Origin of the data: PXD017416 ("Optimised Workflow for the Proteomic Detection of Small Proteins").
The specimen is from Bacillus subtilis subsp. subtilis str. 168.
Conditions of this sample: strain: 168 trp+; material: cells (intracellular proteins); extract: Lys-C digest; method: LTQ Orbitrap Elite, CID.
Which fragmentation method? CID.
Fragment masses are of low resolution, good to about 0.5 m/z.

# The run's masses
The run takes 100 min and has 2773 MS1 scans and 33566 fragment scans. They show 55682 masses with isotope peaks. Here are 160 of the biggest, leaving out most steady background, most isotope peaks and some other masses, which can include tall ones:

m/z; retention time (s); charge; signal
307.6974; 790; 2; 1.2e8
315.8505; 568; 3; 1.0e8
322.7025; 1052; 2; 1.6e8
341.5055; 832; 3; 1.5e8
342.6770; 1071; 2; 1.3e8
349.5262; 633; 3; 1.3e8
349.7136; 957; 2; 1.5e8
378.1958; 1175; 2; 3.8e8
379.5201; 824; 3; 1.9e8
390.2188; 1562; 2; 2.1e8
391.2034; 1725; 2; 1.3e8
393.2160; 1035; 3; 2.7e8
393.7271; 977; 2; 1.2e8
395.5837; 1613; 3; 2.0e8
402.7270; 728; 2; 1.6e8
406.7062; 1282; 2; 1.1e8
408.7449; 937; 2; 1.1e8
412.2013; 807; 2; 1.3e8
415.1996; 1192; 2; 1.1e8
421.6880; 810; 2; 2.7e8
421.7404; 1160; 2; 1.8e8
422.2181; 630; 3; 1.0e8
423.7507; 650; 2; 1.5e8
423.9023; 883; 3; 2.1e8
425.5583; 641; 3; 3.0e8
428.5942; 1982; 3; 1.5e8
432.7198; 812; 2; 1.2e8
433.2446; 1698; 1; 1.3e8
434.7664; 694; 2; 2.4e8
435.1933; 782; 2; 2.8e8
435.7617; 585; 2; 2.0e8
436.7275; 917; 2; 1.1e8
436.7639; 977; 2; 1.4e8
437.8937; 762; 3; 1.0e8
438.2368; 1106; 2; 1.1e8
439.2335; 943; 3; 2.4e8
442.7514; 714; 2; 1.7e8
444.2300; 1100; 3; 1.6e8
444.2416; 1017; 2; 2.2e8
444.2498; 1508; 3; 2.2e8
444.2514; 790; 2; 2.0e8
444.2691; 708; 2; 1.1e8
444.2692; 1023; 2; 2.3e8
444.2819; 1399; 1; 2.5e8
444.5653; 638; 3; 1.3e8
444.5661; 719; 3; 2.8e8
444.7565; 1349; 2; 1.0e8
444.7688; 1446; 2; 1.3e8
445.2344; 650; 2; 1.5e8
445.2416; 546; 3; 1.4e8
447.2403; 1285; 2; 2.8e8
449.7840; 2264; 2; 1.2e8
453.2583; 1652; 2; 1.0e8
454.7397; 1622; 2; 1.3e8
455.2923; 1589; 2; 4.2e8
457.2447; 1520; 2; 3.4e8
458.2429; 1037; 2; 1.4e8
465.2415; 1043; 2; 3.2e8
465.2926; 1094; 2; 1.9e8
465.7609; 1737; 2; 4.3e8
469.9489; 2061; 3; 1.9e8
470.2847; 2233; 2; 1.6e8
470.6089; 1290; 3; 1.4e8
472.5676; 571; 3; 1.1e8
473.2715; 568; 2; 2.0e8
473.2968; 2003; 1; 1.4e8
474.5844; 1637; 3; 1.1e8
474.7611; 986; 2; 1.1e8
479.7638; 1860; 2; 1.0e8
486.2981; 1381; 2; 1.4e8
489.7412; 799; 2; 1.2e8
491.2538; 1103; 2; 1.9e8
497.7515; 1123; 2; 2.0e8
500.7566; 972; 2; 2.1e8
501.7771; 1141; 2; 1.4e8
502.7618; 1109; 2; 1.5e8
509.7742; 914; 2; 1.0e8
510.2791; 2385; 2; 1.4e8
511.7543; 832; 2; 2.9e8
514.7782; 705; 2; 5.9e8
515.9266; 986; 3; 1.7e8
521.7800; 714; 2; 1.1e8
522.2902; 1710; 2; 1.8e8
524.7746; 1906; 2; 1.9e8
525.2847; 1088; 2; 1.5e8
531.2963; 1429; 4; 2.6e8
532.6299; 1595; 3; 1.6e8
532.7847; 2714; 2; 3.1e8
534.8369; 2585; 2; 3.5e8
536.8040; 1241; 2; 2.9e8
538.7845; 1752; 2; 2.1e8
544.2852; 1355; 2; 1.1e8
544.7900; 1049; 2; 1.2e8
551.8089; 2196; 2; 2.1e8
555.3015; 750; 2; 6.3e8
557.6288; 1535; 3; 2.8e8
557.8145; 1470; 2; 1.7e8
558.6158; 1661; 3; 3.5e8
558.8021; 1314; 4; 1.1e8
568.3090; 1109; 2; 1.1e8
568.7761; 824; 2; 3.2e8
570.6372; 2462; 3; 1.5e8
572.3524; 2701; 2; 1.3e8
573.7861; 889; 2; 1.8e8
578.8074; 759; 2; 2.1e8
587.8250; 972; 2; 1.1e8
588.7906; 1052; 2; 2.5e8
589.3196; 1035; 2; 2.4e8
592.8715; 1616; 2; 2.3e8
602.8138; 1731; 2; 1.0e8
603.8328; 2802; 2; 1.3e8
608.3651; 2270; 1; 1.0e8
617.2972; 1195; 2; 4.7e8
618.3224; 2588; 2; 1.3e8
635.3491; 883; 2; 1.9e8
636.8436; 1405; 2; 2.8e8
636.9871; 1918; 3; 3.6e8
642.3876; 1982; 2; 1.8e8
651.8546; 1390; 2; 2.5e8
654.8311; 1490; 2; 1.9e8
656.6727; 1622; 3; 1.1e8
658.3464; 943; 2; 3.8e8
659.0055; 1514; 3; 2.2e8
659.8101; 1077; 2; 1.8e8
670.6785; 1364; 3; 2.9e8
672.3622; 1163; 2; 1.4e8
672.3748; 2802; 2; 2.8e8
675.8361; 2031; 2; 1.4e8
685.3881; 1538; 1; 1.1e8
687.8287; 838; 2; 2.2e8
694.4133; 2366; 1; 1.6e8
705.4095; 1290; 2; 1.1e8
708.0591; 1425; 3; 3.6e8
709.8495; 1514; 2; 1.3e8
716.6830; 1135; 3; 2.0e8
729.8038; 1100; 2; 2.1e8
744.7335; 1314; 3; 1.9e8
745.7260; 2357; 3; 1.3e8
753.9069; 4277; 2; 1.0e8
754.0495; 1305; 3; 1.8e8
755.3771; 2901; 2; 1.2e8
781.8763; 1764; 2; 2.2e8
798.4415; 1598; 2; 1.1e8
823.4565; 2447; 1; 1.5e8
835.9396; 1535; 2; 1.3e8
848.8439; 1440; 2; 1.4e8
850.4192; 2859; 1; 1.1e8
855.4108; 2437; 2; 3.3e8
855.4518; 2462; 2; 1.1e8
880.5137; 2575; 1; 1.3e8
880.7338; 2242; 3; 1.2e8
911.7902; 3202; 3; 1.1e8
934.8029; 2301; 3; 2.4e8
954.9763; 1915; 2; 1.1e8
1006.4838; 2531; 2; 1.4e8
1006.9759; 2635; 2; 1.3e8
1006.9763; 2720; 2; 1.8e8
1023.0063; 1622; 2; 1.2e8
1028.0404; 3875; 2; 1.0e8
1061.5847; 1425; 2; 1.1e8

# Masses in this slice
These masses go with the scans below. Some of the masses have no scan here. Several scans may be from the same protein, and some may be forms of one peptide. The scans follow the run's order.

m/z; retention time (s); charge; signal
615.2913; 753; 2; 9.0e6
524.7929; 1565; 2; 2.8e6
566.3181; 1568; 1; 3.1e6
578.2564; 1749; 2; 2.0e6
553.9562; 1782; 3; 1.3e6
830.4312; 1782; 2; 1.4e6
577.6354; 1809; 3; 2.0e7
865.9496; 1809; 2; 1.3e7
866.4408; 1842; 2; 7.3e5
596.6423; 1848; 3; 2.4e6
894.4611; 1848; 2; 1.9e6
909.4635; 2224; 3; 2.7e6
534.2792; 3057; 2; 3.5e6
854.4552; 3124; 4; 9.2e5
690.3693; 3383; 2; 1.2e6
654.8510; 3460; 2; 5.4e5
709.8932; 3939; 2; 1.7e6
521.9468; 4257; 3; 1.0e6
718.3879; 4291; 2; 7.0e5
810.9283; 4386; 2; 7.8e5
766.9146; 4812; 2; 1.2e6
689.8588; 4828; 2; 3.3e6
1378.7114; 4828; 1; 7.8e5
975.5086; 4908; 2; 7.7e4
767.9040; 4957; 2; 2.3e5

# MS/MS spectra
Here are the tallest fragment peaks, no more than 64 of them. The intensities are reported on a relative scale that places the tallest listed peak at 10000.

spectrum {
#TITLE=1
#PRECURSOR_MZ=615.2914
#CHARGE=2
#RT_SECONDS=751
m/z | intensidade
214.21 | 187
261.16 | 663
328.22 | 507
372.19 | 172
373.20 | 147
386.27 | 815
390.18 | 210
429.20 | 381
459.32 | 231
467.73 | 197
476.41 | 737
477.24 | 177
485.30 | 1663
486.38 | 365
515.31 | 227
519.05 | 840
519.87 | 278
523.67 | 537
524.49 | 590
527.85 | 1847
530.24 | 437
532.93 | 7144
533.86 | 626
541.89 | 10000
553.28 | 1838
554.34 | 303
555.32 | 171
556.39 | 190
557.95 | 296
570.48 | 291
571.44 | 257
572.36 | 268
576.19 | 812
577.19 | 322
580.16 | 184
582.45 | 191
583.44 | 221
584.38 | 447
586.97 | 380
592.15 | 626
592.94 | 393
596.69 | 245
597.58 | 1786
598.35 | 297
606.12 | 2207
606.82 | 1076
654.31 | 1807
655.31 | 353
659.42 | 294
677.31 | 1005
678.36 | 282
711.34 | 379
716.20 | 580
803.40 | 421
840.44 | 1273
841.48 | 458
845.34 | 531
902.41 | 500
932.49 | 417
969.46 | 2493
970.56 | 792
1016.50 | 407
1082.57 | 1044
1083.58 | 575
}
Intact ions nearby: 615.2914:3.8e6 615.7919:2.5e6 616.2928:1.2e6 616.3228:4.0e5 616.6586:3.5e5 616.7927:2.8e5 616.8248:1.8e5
Labelled peaks:
261.16 y2 +IE
390.18 y3 +E
519.05 y4 +E
576.19 y5 +G
677.31 y6 +T
902.41 y8 +PQ
1016.50 y9 +N
586.97 y10^2+ +R
214.21 b2 +GR
328.22 b3 +N
553.28 b5 +PQ
654.31 b6 +T
711.34 b7 +G
840.44 b8 +E
969.46 b9 +E
485.30 b9^2+
1082.57 b10 +I
541.89 b10^2+
372.19 y3-H2O
532.93 b10-H2O^2+
606.12 p-H2O^2+
519.87 y4 iso1
554.34 b5 iso1
577.19 y5 iso1
655.31 b6 iso1
678.36 y6 iso1
841.48 b8 iso1
970.56 b9 iso1
1083.58 b10 iso1
Candidate: GRNPQTGEEIE (almost certain, 99%)

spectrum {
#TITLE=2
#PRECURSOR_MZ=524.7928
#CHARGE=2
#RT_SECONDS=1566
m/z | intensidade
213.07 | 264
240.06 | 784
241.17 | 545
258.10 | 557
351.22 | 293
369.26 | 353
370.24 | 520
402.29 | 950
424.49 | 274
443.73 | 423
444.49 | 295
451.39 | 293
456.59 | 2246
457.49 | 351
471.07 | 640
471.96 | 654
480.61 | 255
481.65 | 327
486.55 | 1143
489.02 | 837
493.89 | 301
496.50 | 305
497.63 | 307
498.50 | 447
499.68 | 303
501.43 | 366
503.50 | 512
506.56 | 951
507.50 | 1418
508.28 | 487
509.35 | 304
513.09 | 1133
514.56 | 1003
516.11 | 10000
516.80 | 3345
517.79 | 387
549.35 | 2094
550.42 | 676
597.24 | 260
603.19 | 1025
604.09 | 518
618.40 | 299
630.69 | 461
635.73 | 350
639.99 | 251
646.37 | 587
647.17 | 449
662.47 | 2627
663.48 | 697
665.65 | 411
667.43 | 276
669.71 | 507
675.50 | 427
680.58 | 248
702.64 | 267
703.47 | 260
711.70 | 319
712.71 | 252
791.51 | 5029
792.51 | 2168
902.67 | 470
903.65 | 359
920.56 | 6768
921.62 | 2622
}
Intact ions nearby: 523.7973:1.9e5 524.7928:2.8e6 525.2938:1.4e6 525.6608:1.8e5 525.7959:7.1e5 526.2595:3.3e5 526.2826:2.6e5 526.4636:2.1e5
Labelled peaks:
402.29 y3 +NLR
549.35 y4 +F
662.47 y5 +L
791.51 y6 +E
920.56 y7 +E
369.26 b3-H2O
370.24 b3-NH3
516.11 p-H2O^2+
550.42 y4 iso1
663.48 y5 iso1
792.51 y6 iso1
921.62 y7 iso1
Candidate: KEELFNLR (almost certain, 99%)

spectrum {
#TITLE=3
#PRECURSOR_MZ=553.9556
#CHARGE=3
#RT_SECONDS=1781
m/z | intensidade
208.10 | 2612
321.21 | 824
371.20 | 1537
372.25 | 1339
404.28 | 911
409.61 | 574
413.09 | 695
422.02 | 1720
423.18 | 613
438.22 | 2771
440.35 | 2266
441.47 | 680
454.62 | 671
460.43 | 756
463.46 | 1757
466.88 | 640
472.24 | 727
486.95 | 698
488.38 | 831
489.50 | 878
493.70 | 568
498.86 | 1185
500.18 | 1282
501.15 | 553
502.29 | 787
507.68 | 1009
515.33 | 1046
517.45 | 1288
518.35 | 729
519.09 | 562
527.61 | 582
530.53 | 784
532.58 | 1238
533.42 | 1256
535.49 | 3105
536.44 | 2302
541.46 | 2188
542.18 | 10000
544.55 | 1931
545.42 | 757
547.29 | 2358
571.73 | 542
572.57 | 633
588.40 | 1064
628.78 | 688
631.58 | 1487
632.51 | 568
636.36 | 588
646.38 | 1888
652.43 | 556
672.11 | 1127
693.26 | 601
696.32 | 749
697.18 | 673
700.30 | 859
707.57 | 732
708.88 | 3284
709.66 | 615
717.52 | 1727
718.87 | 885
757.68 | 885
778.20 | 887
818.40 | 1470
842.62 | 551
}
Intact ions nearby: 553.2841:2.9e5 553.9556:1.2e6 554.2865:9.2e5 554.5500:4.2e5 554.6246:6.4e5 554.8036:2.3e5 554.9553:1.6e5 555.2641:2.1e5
Labelled peaks:
404.28 y3 +EQK
517.45 y4 +I
646.38 y5 +E
717.52 y6 +A
818.40 y7 +T
460.43 y8^2+ +T
652.43 y11^2+ +RDL
708.88 y12^2+ +I
371.20 b6^2+
842.62 b7 +T
422.02 b7^2+
572.57 b10^2+ +TAE
757.68 b13^2+ +IEQ
463.46 b8-H2O^2+
498.86 b9-H2O^2+
Candidate: NEIRDLTTAEIEQK (almost certain, 99%)

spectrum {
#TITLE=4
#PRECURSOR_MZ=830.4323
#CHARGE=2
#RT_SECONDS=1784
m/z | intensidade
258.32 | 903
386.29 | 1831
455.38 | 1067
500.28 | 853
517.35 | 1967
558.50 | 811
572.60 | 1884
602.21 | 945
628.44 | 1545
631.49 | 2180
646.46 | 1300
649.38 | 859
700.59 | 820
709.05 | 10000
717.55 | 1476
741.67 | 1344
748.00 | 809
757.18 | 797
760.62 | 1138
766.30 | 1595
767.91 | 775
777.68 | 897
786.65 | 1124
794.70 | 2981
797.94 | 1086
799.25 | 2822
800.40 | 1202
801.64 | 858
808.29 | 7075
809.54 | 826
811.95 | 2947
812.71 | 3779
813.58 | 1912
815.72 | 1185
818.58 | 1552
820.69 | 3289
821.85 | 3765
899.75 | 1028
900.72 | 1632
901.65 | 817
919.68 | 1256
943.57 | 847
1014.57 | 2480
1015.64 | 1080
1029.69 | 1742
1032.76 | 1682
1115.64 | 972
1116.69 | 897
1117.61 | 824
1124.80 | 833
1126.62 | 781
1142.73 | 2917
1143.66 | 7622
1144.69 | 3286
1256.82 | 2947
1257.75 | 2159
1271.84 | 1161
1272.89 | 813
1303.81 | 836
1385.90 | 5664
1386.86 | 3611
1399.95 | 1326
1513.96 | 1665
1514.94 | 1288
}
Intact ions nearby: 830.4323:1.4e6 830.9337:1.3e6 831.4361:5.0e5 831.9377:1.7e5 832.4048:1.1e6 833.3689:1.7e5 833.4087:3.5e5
The same neutral mass as scan 3, at another charge and at about the same time. Recurring here: scan 3's b10^2+, y4, y5, y6, y7 and y12^2+.
Labelled peaks:
517.35 y4
646.46 y5 +E
717.55 y6 +A
818.58 y7 +T
919.68 y8 +T
1032.76 y9 +L
1303.81 y11 +RD
709.05 y12^2+ +I
628.44 b5
741.67 b6 +L
943.57 b8 +TT
1014.57 b9 +A
1143.66 b10 +E
572.60 b10^2+
1256.82 b11 +I
1385.90 b12 +E
1513.96 b13 +Q
258.32 y2-NH3
386.29 y3-H2O
1399.95 y12-NH3
1126.62 b10-NH3
821.85 p-H2O^2+
1015.64 b9 iso1
1144.69 b10 iso1
1257.75 b11 iso1
1386.86 b12 iso1
1514.94 b13 iso1
Candidate: NEIRDLTTAEIEQK (almost certain, 99%)

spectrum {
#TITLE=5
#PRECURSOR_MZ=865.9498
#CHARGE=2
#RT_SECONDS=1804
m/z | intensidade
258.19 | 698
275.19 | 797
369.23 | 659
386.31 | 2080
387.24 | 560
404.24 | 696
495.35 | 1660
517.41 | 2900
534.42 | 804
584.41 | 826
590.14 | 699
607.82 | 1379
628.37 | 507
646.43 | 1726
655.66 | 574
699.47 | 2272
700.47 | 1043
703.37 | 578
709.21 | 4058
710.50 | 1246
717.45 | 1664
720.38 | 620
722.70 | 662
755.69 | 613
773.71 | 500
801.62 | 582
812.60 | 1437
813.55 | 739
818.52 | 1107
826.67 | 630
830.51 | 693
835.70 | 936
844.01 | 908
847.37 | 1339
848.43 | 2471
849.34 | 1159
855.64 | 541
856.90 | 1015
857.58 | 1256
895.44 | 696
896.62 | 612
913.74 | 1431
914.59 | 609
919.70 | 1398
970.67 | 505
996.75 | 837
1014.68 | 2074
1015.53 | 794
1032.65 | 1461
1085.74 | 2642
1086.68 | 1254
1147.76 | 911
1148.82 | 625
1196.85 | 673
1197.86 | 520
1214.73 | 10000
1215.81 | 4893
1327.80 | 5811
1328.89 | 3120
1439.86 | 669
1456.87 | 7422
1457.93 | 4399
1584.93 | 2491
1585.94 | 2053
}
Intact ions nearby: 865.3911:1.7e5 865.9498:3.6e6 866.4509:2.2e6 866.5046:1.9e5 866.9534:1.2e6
Compared with scan 4, this peptide measures about 71.03 Da heavier. Recurring here: scan 4's y4, y5, y6, y7, y8, y9 and y12^2+. Shifted by that mass: that scan's b5 to 699.47 (b6 here), b6 to 812.60 (b7 here), b8 to 1014.68 (b9 here), b9 to 1085.74 (b10 here), b10 to 1214.73 (b11 here).
Labelled peaks:
275.19 y2 +QK
404.24 y3 +E
517.41 y4 +I
646.43 y5 +E
717.45 y6 +A
818.52 y7 +T
919.70 y8 +T
1032.65 y9 +L
1147.76 y10 +D
709.21 y12^2+ +IR
773.71 y13^2+ +E
830.51 y14^2+ +N
584.41 b5
699.47 b6 +D
812.60 b7 +L
913.74 b8 +T
1014.68 b9 +T
1085.74 b10 +A
1214.73 b11 +E
1327.80 b12 +I
1456.87 b13 +E
1584.93 b14 +Q
258.19 y2-NH3
386.31 y3-H2O
628.37 y5-H2O
801.62 y7-NH3
895.44 b8-H2O
996.75 b9-H2O
1196.85 b11-H2O
1439.86 b13-NH3
856.90 p-H2O^2+
813.55 b7 iso1
914.59 b8 iso1
1015.53 b9 iso1
1086.68 b10 iso1
1148.82 y10 iso1
1197.86 b11-H2O iso1
1215.81 b11 iso1
1328.89 b12 iso1
1457.93 b13 iso1
1585.94 b14 iso1
Candidate: ANEIRDLTTAEIEQK (almost certain, 99%)

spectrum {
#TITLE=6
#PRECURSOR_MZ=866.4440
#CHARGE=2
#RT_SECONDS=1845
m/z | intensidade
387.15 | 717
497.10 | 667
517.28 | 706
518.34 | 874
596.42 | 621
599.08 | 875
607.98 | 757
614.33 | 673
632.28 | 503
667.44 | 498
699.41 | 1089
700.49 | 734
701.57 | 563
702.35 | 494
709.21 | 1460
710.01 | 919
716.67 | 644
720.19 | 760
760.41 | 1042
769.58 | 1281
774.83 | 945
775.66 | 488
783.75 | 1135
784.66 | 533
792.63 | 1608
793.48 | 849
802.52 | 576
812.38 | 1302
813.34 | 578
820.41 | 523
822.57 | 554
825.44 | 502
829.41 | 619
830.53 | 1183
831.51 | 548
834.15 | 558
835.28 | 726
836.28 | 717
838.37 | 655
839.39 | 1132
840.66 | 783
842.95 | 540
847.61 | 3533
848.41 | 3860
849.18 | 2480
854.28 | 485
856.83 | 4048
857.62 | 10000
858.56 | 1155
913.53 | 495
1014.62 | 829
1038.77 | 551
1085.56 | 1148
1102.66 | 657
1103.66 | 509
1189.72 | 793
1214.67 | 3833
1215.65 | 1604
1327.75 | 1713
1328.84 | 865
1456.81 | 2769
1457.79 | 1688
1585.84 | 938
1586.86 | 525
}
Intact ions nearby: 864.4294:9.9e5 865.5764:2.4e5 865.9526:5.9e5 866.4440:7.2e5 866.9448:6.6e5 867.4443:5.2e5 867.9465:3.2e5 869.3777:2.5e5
Against scan 5, this peptide measures about 0.99 Da heavier. Shared peaks include scan 5's b6, b7, b8, b9, b10, b11, b12 and b13.
Labelled peaks:
518.34 y4
517.28 y9^2+
699.41 b6
812.38 b7 +L
913.53 b8 +T
1014.62 b9 +T
1085.56 b10 +A
1214.67 b11 +E
1327.75 b12 +I
1456.81 b13 +E
1585.84 b14 +Q[Deamidated]
387.15 y3-H2O
802.52 y7-NH3
857.62 p-H2O^2+
813.34 b7 iso1
1215.65 b11 iso1
1328.84 b12 iso1
1457.79 b13 iso1
1586.86 b14 iso1
Candidate: ANEIRDLTTAEIEQ[Deamidated]K (highly likely, 90%); else ANEIRDLTTAEIEQK as its M+1 isotope (less likely, 5%)
A deamidated peptide is hard to tell from a heavier isotope of the unmodified one.

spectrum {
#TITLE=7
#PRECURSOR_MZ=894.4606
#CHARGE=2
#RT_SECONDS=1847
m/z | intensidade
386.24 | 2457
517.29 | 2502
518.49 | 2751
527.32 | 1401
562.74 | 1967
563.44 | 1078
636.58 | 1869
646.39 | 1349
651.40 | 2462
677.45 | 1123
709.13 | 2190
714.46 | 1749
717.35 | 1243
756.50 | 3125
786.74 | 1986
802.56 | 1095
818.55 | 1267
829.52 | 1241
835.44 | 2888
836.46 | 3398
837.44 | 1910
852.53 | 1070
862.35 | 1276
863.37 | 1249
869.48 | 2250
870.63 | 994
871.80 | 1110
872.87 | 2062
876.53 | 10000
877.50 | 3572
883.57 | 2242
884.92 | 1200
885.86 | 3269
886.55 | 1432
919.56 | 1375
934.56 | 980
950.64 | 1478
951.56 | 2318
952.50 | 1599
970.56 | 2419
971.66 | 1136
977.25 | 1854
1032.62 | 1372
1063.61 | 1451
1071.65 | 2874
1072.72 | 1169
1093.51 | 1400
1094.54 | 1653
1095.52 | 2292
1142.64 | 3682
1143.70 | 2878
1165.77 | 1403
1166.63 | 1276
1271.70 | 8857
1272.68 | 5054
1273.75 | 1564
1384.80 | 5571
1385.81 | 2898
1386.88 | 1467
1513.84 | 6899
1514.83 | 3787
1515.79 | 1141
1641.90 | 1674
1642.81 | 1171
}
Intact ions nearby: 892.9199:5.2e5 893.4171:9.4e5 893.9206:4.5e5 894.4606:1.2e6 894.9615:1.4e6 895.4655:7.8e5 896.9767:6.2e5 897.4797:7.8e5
Against scan 5, the neutral mass is about 57.02 Da heavier. Recurring here: scan 5's y4, y5, y6, y7, y8, y9 and y12^2+. Moved by the same mass: scan 5's b6 to 756.50, b7 to 869.48, b8 to 970.56, b9 to 1071.65, b10 to 1142.64.
Labelled peaks:
517.29 y4
646.39 y5 +E
717.35 y6 +A
818.55 y7 +T
919.56 y8 +T
1032.62 y9 +L
709.13 y12^2+ +IRD
756.50 b6
869.48 b7 +L
970.56 b8 +T
1071.65 b9 +T
1142.64 b10 +A
1271.70 b11 +E
636.58 b11^2+
1384.80 b12 +I
1513.84 b13 +E
1641.90 b14 +Q
386.24 y3-H2O
852.53 b7-NH3
885.86 p-H2O^2+
870.63 b7 iso1
971.66 b8 iso1
1072.72 b9 iso1
1143.70 b10 iso1
1272.68 b11 iso1
1385.81 b12 iso1
1514.83 b13 iso1
1642.81 b14 iso1
Candidate: [Carbamidomethyl]-ANEIRDLTTAEIEQK (about even, 60%); else ANE[Carbamidomethyl]IRDLTTAEIEQK (less likely, 5%)
Too few site-determining ions to place the modification firmly.

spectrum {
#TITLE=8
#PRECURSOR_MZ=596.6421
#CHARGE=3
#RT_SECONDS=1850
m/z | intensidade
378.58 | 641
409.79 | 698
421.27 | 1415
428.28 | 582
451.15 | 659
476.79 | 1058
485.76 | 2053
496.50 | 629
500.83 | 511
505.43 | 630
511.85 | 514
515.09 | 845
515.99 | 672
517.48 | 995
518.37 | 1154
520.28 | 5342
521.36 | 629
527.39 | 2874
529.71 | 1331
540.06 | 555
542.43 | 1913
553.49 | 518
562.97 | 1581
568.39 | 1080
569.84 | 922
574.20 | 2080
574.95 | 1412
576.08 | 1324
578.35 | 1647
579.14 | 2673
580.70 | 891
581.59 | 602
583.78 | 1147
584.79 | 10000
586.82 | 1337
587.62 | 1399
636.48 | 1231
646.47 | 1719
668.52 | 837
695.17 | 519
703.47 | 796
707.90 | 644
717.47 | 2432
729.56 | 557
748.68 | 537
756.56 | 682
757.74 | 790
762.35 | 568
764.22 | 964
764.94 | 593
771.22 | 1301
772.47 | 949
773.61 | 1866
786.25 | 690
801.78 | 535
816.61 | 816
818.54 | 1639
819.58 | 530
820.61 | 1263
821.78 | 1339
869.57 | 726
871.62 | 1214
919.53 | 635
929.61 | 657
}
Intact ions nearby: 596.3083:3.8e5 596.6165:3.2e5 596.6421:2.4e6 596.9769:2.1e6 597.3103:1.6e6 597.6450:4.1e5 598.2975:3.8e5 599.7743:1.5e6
Labelled peaks:
517.48 y4
646.47 y5 +E
717.47 y6 +A
818.54 y7 +T
409.79 y7^2+
919.53 y8 +T
773.61 y13^2+
756.56 b6
869.57 b7 +L
485.76 b8^2+ +T
636.48 b11^2+ +TAE
821.78 b14^2+ or y14-H2O^2+
819.58 y7 iso1
Candidate: [Carbamidomethyl]-ANEIRDLTTAEIEQK (about even, 45%); else ANEIRD[Carbamidomethyl]LTTAEIEQK (less likely, 15%); else ANE[Carbamidomethyl]IRDLTTAEIEQK (less likely, 10%)
Too few site-determining ions to place the modification firmly.

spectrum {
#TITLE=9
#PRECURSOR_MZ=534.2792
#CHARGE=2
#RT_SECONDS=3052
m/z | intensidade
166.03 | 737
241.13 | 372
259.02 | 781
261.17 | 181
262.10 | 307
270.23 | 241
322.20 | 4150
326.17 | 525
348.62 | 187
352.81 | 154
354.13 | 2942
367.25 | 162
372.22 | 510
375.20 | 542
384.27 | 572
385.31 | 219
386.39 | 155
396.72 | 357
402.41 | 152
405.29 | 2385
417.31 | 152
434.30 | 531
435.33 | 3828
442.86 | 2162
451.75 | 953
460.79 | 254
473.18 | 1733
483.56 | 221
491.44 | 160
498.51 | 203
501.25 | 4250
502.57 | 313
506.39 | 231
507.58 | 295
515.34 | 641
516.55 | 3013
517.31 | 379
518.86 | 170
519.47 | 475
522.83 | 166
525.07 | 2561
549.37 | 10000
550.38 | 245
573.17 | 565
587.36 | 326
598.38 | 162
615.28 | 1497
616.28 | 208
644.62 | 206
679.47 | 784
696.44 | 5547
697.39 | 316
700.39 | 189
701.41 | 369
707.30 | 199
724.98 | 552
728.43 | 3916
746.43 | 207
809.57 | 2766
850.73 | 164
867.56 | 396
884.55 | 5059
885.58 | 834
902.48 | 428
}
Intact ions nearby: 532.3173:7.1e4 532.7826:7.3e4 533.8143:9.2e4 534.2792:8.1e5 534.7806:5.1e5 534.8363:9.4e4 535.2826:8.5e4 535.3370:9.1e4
Labelled peaks:
166.03 y1 +F
322.20 y2 +R
435.33 y3 +L
549.37 y4 +N
696.44 y5 +F
809.57 y6 +L
405.29 y6^2+
259.02 b2 +EE
372.22 b3 +L
746.43 b6 +FNL
902.48 b7 +R
451.75 b7^2+
679.47 y5-NH3
241.13 b2-H2O
354.13 b3-H2O
501.25 b4-H2O
615.28 b5-H2O
728.43 b6-H2O
884.55 b7-H2O
442.86 b7-H2O^2+
525.07 p-H2O^2+
550.38 y4 iso1
697.39 y5 iso1
885.58 b7-H2O iso1
Candidate: EELFNLRF (almost certain, 99%)

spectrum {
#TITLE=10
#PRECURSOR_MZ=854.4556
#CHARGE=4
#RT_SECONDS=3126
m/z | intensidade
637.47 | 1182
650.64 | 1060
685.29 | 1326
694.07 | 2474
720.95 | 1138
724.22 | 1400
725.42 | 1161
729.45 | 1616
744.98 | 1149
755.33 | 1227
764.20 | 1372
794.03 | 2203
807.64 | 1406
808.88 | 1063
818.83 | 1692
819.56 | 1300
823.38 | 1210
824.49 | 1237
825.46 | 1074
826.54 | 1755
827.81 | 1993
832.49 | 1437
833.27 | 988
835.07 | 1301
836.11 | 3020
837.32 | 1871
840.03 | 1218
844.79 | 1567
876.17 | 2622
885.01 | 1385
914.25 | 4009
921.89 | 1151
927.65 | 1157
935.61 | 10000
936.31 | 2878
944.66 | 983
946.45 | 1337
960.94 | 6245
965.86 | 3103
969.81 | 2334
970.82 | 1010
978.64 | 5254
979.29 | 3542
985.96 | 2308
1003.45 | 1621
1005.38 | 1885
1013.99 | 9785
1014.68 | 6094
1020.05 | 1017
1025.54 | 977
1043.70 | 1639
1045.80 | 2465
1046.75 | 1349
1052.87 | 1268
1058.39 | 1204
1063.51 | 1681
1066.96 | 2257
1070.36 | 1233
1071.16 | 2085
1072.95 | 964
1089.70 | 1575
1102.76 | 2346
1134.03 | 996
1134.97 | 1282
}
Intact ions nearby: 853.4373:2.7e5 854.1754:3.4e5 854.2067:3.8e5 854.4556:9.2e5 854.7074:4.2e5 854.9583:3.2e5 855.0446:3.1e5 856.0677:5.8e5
Labelled peaks: -
Candidate: unknown

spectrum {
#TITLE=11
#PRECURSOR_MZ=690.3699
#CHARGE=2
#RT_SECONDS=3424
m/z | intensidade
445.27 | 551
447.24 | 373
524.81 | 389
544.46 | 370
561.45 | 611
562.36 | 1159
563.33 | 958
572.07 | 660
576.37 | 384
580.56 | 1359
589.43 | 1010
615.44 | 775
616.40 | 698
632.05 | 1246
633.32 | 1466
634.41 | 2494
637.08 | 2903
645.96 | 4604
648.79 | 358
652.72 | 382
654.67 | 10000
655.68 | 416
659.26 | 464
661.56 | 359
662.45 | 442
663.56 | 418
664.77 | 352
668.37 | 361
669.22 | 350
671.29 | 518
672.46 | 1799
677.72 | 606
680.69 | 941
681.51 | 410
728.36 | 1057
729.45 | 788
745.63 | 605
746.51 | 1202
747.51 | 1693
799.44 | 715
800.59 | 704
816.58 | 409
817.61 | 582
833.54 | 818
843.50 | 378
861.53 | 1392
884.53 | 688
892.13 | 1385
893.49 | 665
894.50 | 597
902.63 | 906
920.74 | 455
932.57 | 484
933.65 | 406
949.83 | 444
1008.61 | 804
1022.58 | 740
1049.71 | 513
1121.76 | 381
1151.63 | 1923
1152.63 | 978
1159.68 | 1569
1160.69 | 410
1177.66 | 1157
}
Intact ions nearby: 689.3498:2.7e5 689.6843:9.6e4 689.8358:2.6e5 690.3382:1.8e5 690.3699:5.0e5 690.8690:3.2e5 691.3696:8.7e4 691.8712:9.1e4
Against scan 9, the neutral mass is about 312.18 Da heavier. Shared peaks include that scan's b6 and b7. Shifted by that mass: scan 9's y2 to 634.41 (y5 here), y3 to 747.51 (y6 here), y4 to 861.53 (y7 here), y5 to 1008.61 (y8 here), y6 to 1121.76 (y9 here).
Labelled peaks:
634.41 y5
747.51 y6 +L
861.53 y7 +N
1008.61 y8 +F
1121.76 y9 +L
561.45 y9^2+
633.32 b5
746.51 b6 +L
902.63 b7 +R
1049.71 b8 +F
1177.66 b9 +Q
589.43 b9^2+
645.96 b10^2+ +L
843.50 y7-H2O
728.36 b6-H2O
884.53 b7-H2O
1159.68 b9-H2O
Candidate: EELFNLRFQLA (almost certain, 99%)

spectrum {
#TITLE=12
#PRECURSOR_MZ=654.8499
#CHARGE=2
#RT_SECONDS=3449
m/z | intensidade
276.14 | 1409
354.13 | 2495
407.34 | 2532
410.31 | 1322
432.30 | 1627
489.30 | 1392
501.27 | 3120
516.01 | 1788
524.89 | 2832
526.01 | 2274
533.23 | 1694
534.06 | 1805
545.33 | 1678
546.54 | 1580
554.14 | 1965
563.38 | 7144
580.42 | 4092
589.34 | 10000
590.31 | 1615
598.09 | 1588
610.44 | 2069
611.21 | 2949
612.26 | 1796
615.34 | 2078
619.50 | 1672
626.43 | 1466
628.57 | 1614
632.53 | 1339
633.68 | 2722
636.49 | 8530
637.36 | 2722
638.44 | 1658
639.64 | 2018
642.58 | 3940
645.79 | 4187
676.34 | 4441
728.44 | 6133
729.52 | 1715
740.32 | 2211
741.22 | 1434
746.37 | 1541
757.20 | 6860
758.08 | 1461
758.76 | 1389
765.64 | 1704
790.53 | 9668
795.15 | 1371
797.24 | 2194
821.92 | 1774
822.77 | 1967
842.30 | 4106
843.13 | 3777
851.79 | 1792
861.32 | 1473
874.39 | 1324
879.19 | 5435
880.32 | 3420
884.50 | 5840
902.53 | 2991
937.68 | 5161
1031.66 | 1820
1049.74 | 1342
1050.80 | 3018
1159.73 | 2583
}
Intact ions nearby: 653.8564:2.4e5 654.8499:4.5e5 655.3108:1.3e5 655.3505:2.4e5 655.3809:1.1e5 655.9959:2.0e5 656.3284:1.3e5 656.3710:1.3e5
Compared with scan 11, the neutral mass is about 71.04 Da lighter. The peaks in common include that scan's b6, b7, b8 and b9^2+. Moved by the same mass: that scan's y5 to 563.38 (y4 here), y6 to 676.34 (y5 here), y7 to 790.53 (y6 here), y8 to 937.68 (y7 here), y9 to 1050.80 (y8 here).
Labelled peaks:
407.34 y3 +FQL
563.38 y4 +R
676.34 y5 +L
790.53 y6 +N
937.68 y7 +F
1050.80 y8 +L
746.37 b6
902.53 b7 +R
1049.74 b8 +F
589.34 b9^2+ +Q
545.33 y4-H2O
354.13 b3-H2O
501.27 b4-H2O
615.34 b5-H2O
728.44 b6-H2O
884.50 b7-H2O
1031.66 b8-H2O
1159.73 b9-H2O
645.79 p-H2O^2+
729.52 b6-H2O iso1
Candidate: EELFNLRFQL (almost certain, 99%)

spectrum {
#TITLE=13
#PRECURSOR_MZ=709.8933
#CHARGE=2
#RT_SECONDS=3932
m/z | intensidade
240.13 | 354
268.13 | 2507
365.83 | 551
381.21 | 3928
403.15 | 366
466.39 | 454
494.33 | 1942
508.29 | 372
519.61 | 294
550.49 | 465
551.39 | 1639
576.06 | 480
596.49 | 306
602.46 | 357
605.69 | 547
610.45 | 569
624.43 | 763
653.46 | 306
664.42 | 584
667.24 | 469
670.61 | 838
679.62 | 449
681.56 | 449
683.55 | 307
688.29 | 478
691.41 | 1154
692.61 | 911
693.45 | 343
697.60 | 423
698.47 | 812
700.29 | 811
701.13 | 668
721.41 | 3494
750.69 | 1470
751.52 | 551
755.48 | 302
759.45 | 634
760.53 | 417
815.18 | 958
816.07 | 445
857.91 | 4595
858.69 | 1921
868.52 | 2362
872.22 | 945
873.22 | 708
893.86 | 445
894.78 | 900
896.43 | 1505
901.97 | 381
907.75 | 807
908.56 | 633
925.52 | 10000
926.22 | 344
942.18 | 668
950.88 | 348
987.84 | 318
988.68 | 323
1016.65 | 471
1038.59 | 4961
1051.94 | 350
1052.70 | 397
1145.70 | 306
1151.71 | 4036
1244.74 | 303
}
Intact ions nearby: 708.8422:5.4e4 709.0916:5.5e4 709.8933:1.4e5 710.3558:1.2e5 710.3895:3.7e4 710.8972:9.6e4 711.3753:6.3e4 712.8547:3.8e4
Labelled peaks:
403.15 y3 +EVR
550.49 y4 +F
664.42 y5 +N
721.41 y6 +G
868.52 y7 +F
925.52 y8 +G
1038.59 y9 +I
1151.71 y10 +L
268.13 b2 +[Delta:H(2)C(2)]-IQ
381.21 b3 +L
494.33 b4 +I
551.39 b5 +G
698.47 b6 +F
755.48 b7 +G
1016.65 b9 +NF
1145.70 b10 +E
1244.74 b11 +V
240.13 a2
466.39 a4
Candidate: [Delta:H(2)C(2)]-IQLIGFGNFEVR (highly likely, 85%)

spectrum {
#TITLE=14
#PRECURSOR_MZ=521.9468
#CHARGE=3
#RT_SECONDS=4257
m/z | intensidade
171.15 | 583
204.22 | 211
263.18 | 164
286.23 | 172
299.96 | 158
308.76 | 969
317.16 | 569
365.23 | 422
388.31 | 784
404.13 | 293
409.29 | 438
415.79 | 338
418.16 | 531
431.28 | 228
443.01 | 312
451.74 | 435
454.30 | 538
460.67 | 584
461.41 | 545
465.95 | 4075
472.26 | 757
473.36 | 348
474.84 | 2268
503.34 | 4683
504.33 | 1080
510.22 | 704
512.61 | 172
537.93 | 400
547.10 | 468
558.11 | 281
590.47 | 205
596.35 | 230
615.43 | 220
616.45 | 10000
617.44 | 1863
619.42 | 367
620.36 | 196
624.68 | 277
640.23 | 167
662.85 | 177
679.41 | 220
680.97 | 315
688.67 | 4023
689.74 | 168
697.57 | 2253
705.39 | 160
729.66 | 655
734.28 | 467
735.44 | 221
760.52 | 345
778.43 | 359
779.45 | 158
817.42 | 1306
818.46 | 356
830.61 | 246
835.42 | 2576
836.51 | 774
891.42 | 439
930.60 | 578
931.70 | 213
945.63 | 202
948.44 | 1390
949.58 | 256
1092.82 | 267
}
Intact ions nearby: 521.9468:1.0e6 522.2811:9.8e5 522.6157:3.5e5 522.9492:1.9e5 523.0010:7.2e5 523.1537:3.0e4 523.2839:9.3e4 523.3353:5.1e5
Labelled peaks: -
Candidate: no peptide assigned

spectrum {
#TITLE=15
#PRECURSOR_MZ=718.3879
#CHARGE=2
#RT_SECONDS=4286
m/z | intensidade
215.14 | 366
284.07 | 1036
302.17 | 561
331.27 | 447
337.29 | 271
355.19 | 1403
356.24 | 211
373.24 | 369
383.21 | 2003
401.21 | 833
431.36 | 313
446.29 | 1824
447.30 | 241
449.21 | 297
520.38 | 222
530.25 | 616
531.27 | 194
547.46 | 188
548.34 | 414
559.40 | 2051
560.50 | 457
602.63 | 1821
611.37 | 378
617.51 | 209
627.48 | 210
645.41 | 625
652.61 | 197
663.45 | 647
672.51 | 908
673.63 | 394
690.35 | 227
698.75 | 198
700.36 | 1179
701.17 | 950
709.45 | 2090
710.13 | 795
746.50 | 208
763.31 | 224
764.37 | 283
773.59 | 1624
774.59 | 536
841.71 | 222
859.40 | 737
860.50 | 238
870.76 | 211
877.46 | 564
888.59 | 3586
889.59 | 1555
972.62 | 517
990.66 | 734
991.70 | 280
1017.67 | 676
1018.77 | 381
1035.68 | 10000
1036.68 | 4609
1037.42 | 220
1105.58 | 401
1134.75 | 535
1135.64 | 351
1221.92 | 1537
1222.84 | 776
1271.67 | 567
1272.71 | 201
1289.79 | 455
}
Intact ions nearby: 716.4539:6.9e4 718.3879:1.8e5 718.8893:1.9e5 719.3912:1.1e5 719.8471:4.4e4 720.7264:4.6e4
Labelled peaks:
331.27 y3 +ALK
446.29 y4 +D
559.40 y5 +L
672.51 y6 +I
773.59 y7 +T
888.59 y8 +D
1035.68 y9 +F
1134.75 y10 +V
1221.92 y11 +S
215.14 b2 +VD
302.17 b3 +S
401.21 b4 +V
548.34 b5 +F
663.45 b6 +D
764.37 b7 +T
877.46 b8 +I
990.66 b9 +L
1105.58 b10 +D
1289.79 b12 +AL
1017.67 y9-H2O
602.63 y11-H2O^2+
284.07 b3-H2O
383.21 b4-H2O
645.41 b6-H2O
746.50 b7-H2O
972.62 b9-H2O
1271.67 b12-H2O
373.24 a4
520.38 a5
709.45 p-H2O^2+
447.30 y4 iso1
560.50 y5 iso1
673.63 y6 iso1
774.59 y7 iso1
889.59 y8 iso1
991.70 b9 iso1
1018.77 y9-H2O iso1
1036.68 y9 iso1
1135.64 y10 iso1
1222.84 y11 iso1
1272.71 b12-H2O iso1
Candidate: VDSVFDTILDALK (almost certain, 99%)

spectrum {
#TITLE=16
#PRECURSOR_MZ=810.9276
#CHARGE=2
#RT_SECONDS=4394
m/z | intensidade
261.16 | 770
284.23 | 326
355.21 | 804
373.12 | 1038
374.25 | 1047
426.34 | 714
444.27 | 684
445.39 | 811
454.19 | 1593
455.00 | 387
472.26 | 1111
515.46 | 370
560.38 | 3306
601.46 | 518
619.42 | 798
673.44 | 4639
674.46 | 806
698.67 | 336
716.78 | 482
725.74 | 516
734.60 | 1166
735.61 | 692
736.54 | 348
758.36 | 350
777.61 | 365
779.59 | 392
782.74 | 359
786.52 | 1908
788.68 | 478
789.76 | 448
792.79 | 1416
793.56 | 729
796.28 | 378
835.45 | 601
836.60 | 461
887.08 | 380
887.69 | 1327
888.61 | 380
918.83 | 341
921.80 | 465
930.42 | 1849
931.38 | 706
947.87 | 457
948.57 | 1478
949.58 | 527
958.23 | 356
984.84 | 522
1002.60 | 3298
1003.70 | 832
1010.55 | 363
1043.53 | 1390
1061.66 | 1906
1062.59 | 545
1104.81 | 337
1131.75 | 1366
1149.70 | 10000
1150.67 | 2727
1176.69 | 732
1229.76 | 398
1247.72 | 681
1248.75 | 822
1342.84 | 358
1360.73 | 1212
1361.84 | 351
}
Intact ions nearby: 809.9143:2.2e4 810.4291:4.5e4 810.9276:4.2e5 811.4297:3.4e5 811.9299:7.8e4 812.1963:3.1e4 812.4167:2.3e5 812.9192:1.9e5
Labelled peaks:
261.16 y2 +KN
374.25 y3 +L
445.39 y4 +A
560.38 y5 +D
673.44 y6 +L
786.52 y7 +I
887.69 y8 +T
1002.60 y9 +D
1149.70 y10 +F
1248.75 y11 +V
373.12 b4
472.26 b5 +V
619.42 b6 +F
734.60 b7 +D
835.45 b8 +T
948.57 b9 +I
1061.66 b10 +L
1176.69 b11 +D
1247.72 b12 +A
1360.73 b13 +L
1131.75 y10-H2O
355.21 b4-H2O
454.19 b5-H2O
601.46 b6-H2O
930.42 b9-H2O
1043.53 b10-H2O
1229.76 b12-H2O
1342.84 b13-H2O
444.27 a5
455.00 b5-H2O iso1
674.46 y6 iso1
735.61 b7 iso1
888.61 y8 iso1
931.38 b9-H2O iso1
949.58 b9 iso1
1003.70 y9 iso1
1062.59 b10 iso1
1150.67 y10 iso1
1361.84 b13 iso1
Candidate: AVDSVFDTILDALKN (almost certain, 99%)

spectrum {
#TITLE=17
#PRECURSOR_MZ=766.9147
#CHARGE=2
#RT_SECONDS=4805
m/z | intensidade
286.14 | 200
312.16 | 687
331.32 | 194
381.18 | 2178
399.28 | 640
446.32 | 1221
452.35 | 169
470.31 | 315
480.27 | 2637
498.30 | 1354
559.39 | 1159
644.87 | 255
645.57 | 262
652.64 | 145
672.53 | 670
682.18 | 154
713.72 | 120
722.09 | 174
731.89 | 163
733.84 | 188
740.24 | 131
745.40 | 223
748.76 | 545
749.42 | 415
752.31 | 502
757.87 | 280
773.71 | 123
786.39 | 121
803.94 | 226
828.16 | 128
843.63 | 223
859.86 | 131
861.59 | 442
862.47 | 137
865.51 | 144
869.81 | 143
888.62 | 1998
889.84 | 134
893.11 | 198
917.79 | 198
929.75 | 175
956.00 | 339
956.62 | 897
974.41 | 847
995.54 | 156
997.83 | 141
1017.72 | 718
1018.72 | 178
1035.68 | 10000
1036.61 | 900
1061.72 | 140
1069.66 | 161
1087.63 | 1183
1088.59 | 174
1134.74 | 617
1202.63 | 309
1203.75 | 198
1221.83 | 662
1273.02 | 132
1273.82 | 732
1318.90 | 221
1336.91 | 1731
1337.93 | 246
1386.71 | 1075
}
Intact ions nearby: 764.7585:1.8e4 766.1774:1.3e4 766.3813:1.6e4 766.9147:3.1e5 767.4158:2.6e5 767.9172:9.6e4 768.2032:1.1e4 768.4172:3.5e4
Compared with scan 15, the neutral mass is about 97.05 Da heavier. Shared peaks include that scan's y4, y5, y6, y8, y9, y10 and y11. Shifted by that mass: that scan's b2 to 312.16 (b3 here), b3 to 399.28 (b4 here), b4 to 498.30 (b5 here), b5 to 645.57 (b6 here), b7 to 861.59 (b8 here).
Labelled peaks:
446.32 y4
559.39 y5 +L
672.53 y6 +I
888.62 y8 +DT
1035.68 y9 +F
1134.74 y10 +V
1221.83 y11 +S
1336.91 y12 +D
312.16 b3 +[Delta:H(2)C(2)]-AVD
399.28 b4 +S
498.30 b5 +V
645.57 b6 +F
861.59 b8 +DT
974.41 b9 +I
1087.63 b10 +L
1202.63 b11 +D
1273.82 b12 +A
1386.71 b13 +L
1017.72 y9-H2O
1318.90 y12-H2O
381.18 b4-H2O
480.27 b5-H2O
843.63 b8-H2O
956.62 b9-H2O
470.31 a5
862.47 b8 iso1
1036.61 y9 iso1
1088.59 b10 iso1
1337.93 y12 iso1
Candidate: [Delta:H(2)C(2)]-AVDSVFDTILDALK (highly likely, 85%)

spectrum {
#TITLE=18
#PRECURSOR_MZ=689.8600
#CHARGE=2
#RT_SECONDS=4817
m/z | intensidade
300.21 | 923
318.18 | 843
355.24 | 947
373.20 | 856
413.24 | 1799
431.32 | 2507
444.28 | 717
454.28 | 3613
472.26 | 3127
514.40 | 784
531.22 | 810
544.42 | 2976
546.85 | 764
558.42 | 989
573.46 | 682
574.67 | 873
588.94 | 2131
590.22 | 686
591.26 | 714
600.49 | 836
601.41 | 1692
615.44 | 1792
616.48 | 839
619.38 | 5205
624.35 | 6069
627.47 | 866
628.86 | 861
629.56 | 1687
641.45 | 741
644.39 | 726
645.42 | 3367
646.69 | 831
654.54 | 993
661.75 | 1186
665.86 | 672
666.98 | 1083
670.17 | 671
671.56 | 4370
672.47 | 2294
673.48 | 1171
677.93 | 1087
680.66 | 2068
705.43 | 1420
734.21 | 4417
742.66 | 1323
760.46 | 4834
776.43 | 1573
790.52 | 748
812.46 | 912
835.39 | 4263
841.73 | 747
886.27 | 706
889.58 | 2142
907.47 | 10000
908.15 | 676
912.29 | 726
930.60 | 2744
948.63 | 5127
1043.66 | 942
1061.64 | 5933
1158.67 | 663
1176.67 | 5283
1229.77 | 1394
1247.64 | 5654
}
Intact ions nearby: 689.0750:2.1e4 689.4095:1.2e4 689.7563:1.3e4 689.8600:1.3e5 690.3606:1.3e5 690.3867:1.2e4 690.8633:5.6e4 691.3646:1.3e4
Against scan 16, this peptide measures about 242.14 Da lighter. The peaks in common include scan 16's b4, b5, b6, b8, b9, b10, b11 and b12. Shifted by that mass: that scan's y5 to 318.18 (y3 here), y6 to 431.32 (y4 here), y7 to 544.42 (y5 here), y8 to 645.42 (y6 here), y9 to 760.46 (y7 here).
Labelled peaks:
318.18 y3 +DAL
431.32 y4 +L
544.42 y5 +I
645.42 y6 +T
760.46 y7 +D
907.47 y8 +F
373.20 b4
472.26 b5 +V
619.38 b6 +F
835.39 b8 +DT
948.63 b9 +I
1061.64 b10 +L
1176.67 b11 +D
1247.64 b12 +A
300.21 y3-H2O
413.24 y4-H2O
355.24 b4-H2O
454.28 b5-H2O
601.41 b6-H2O
930.60 b9-H2O
1043.66 b10-H2O
1158.67 b11-H2O
444.28 a5
591.26 a6
Candidate: AVDSVFDTILDAL (almost certain, 99%)

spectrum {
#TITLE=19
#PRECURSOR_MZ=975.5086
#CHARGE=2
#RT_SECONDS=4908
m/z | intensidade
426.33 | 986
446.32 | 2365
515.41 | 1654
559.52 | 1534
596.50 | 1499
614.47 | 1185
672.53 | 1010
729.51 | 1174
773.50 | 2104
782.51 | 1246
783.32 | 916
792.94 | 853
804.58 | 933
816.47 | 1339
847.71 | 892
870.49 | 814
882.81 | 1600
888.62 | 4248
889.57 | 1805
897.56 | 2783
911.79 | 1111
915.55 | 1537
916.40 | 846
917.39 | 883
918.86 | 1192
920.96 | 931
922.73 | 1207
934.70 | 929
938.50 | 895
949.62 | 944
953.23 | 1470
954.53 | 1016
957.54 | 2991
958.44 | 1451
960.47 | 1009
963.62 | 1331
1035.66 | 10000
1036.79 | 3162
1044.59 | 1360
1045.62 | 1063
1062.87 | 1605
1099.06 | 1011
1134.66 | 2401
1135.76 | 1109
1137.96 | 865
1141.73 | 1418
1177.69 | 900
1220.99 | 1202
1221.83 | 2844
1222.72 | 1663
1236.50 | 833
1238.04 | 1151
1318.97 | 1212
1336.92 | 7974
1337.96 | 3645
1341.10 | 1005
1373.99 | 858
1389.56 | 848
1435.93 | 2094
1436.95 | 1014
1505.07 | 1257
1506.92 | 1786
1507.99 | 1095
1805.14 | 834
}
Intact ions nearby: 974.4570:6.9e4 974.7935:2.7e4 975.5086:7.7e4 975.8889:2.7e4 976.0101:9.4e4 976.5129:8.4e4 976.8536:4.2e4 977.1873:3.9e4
Compared with scan 15, the neutral mass is about 514.24 Da heavier. Recurring here: scan 15's y4, y5, y6, y7, y8, y9, y10 and y11. Moved by the same mass: that scan's b2 to 729.51 (b7 here), b3 to 816.47 (b8 here), b4 to 915.55 (b9 here), b6 to 1177.69 (b11 here).
Labelled peaks:
446.32 y4
559.52 y5 +L
672.53 y6 +I
773.50 y7 +T
888.62 y8 +D
1035.66 y9 +F
1134.66 y10 +V
1221.83 y11 +S
1336.92 y12 +D
1435.93 y13 +V
1506.92 y14 +A
882.81 y16^2+ +TK[Formyl]
515.41 b5
614.47 b6 +V
729.51 b7 +D
816.47 b8 +S
915.55 b9 +V
1177.69 b11 +FD
426.33 b4-H2O
596.50 b6-H2O
897.56 b9-H2O
1044.59 b10-H2O
889.57 y8 iso1
916.40 b9 iso1
1036.79 y9 iso1
1135.76 y10 iso1
1222.72 y11 iso1
1337.96 y12 iso1
1436.95 y13 iso1
1507.99 y14 iso1
Candidate: DATK[Formyl]AVDSVFDTILDALK (highly likely, 85%)

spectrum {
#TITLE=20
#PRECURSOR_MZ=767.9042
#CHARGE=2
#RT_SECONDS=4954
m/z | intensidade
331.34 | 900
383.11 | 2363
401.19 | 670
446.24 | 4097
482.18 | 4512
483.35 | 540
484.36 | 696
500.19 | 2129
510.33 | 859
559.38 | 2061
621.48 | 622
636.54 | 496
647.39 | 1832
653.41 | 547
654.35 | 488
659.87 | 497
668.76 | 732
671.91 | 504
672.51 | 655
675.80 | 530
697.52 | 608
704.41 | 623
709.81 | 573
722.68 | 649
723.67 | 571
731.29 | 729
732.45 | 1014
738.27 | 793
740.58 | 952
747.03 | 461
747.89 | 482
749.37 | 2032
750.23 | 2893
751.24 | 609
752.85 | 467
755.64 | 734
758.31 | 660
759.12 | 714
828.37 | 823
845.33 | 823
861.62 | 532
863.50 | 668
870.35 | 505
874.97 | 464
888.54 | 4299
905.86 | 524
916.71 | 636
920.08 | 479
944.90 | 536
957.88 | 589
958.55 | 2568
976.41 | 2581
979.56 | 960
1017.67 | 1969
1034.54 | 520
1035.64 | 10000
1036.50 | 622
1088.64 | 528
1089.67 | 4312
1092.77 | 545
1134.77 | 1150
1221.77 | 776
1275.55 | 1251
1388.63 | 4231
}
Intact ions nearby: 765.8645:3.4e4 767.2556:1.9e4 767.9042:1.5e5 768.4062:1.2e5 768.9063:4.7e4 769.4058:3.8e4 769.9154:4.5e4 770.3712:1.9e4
Against scan 19, the neutral mass is about 415.21 Da lighter. Recurring here: scan 19's y4, y5, y6, y8, y9, y10 and y11. Shifted by that mass: scan 19's b8 to 401.19 (b4 here), b9 to 500.19 (b5 here).
Labelled peaks:
331.34 y3 +ALK
446.24 y4 +D
559.38 y5 +L
672.51 y6 +I
888.54 y8 +DT
1035.64 y9 +F
1134.77 y10 +V
1221.77 y11 +S
401.19 b4
500.19 b5 +V
647.39 b6 +F
863.50 b8 +DT
976.41 b9 +I
1089.67 b10 +L
1275.55 b12 +DA
1388.63 b13 +L
755.64 y7-H2O
1017.67 y9-H2O
383.11 b4-H2O
482.18 b5-H2O
845.33 b8-H2O
958.55 b9-H2O
759.12 p-H2O^2+
483.35 b5-H2O iso1
1036.50 y9 iso1
Candidate: [Formyl]-AVDSVFDTILDALK (highly likely, 85%)

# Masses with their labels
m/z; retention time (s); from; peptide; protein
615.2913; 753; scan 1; GRNPQTGEEIE; hbs
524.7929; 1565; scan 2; KEELFNLR; rpmC
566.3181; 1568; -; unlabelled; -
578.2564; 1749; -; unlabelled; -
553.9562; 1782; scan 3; NEIRDLTTAEIEQK; rpmC
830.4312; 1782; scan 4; NEIRDLTTAEIEQK; rpmC
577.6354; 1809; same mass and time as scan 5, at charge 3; ANEIRDLTTAEIEQK; rpmC
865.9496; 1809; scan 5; ANEIRDLTTAEIEQK; rpmC
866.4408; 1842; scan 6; ANEIRDLTTAEIEQ[Deamidated]K; rpmC
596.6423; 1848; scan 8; [Carbamidomethyl]-ANEIRDLTTAEIEQK (only a guess); rpmC, if the peptide is right
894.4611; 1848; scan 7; [Carbamidomethyl]-ANEIRDLTTAEIEQK (uncertain); rpmC, if the peptide is right
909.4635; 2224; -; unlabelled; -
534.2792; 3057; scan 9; EELFNLRF; rpmC
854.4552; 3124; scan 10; unlabelled; -
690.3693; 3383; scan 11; EELFNLRFQLA; rpmC
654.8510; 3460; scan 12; EELFNLRFQL; rpmC
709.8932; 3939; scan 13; [Delta:H(2)C(2)]-IQLIGFGNFEVR; hbs
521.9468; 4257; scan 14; unlabelled; -
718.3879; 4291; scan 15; VDSVFDTILDALK; hbs
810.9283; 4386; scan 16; AVDSVFDTILDALKN; hbs
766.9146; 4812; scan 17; [Delta:H(2)C(2)]-AVDSVFDTILDALK; hbs
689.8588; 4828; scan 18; AVDSVFDTILDAL; hbs
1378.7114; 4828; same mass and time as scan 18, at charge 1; AVDSVFDTILDAL; hbs
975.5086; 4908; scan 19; DATK[Formyl]AVDSVFDTILDALK; hbs
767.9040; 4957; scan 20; [Formyl]-AVDSVFDTILDALK; hbs

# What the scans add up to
- Scans 1, 13, 15, 16, 17, 18, 19 and 20: 7 peptides of DNA-binding protein HU 1 (hbs, P08821). These scans cover residues 20-38, 42-53 and 60-70 of its 92 residues.
- Scans 2, 3, 4, 5, 6, 9, 11 and 12: 6 peptides of Large ribosomal subunit protein uL29 (rpmC, P12873). These scans cover residues 3-17 and 22-33 of its 66 residues. Scans 7 and 8 may belong here too.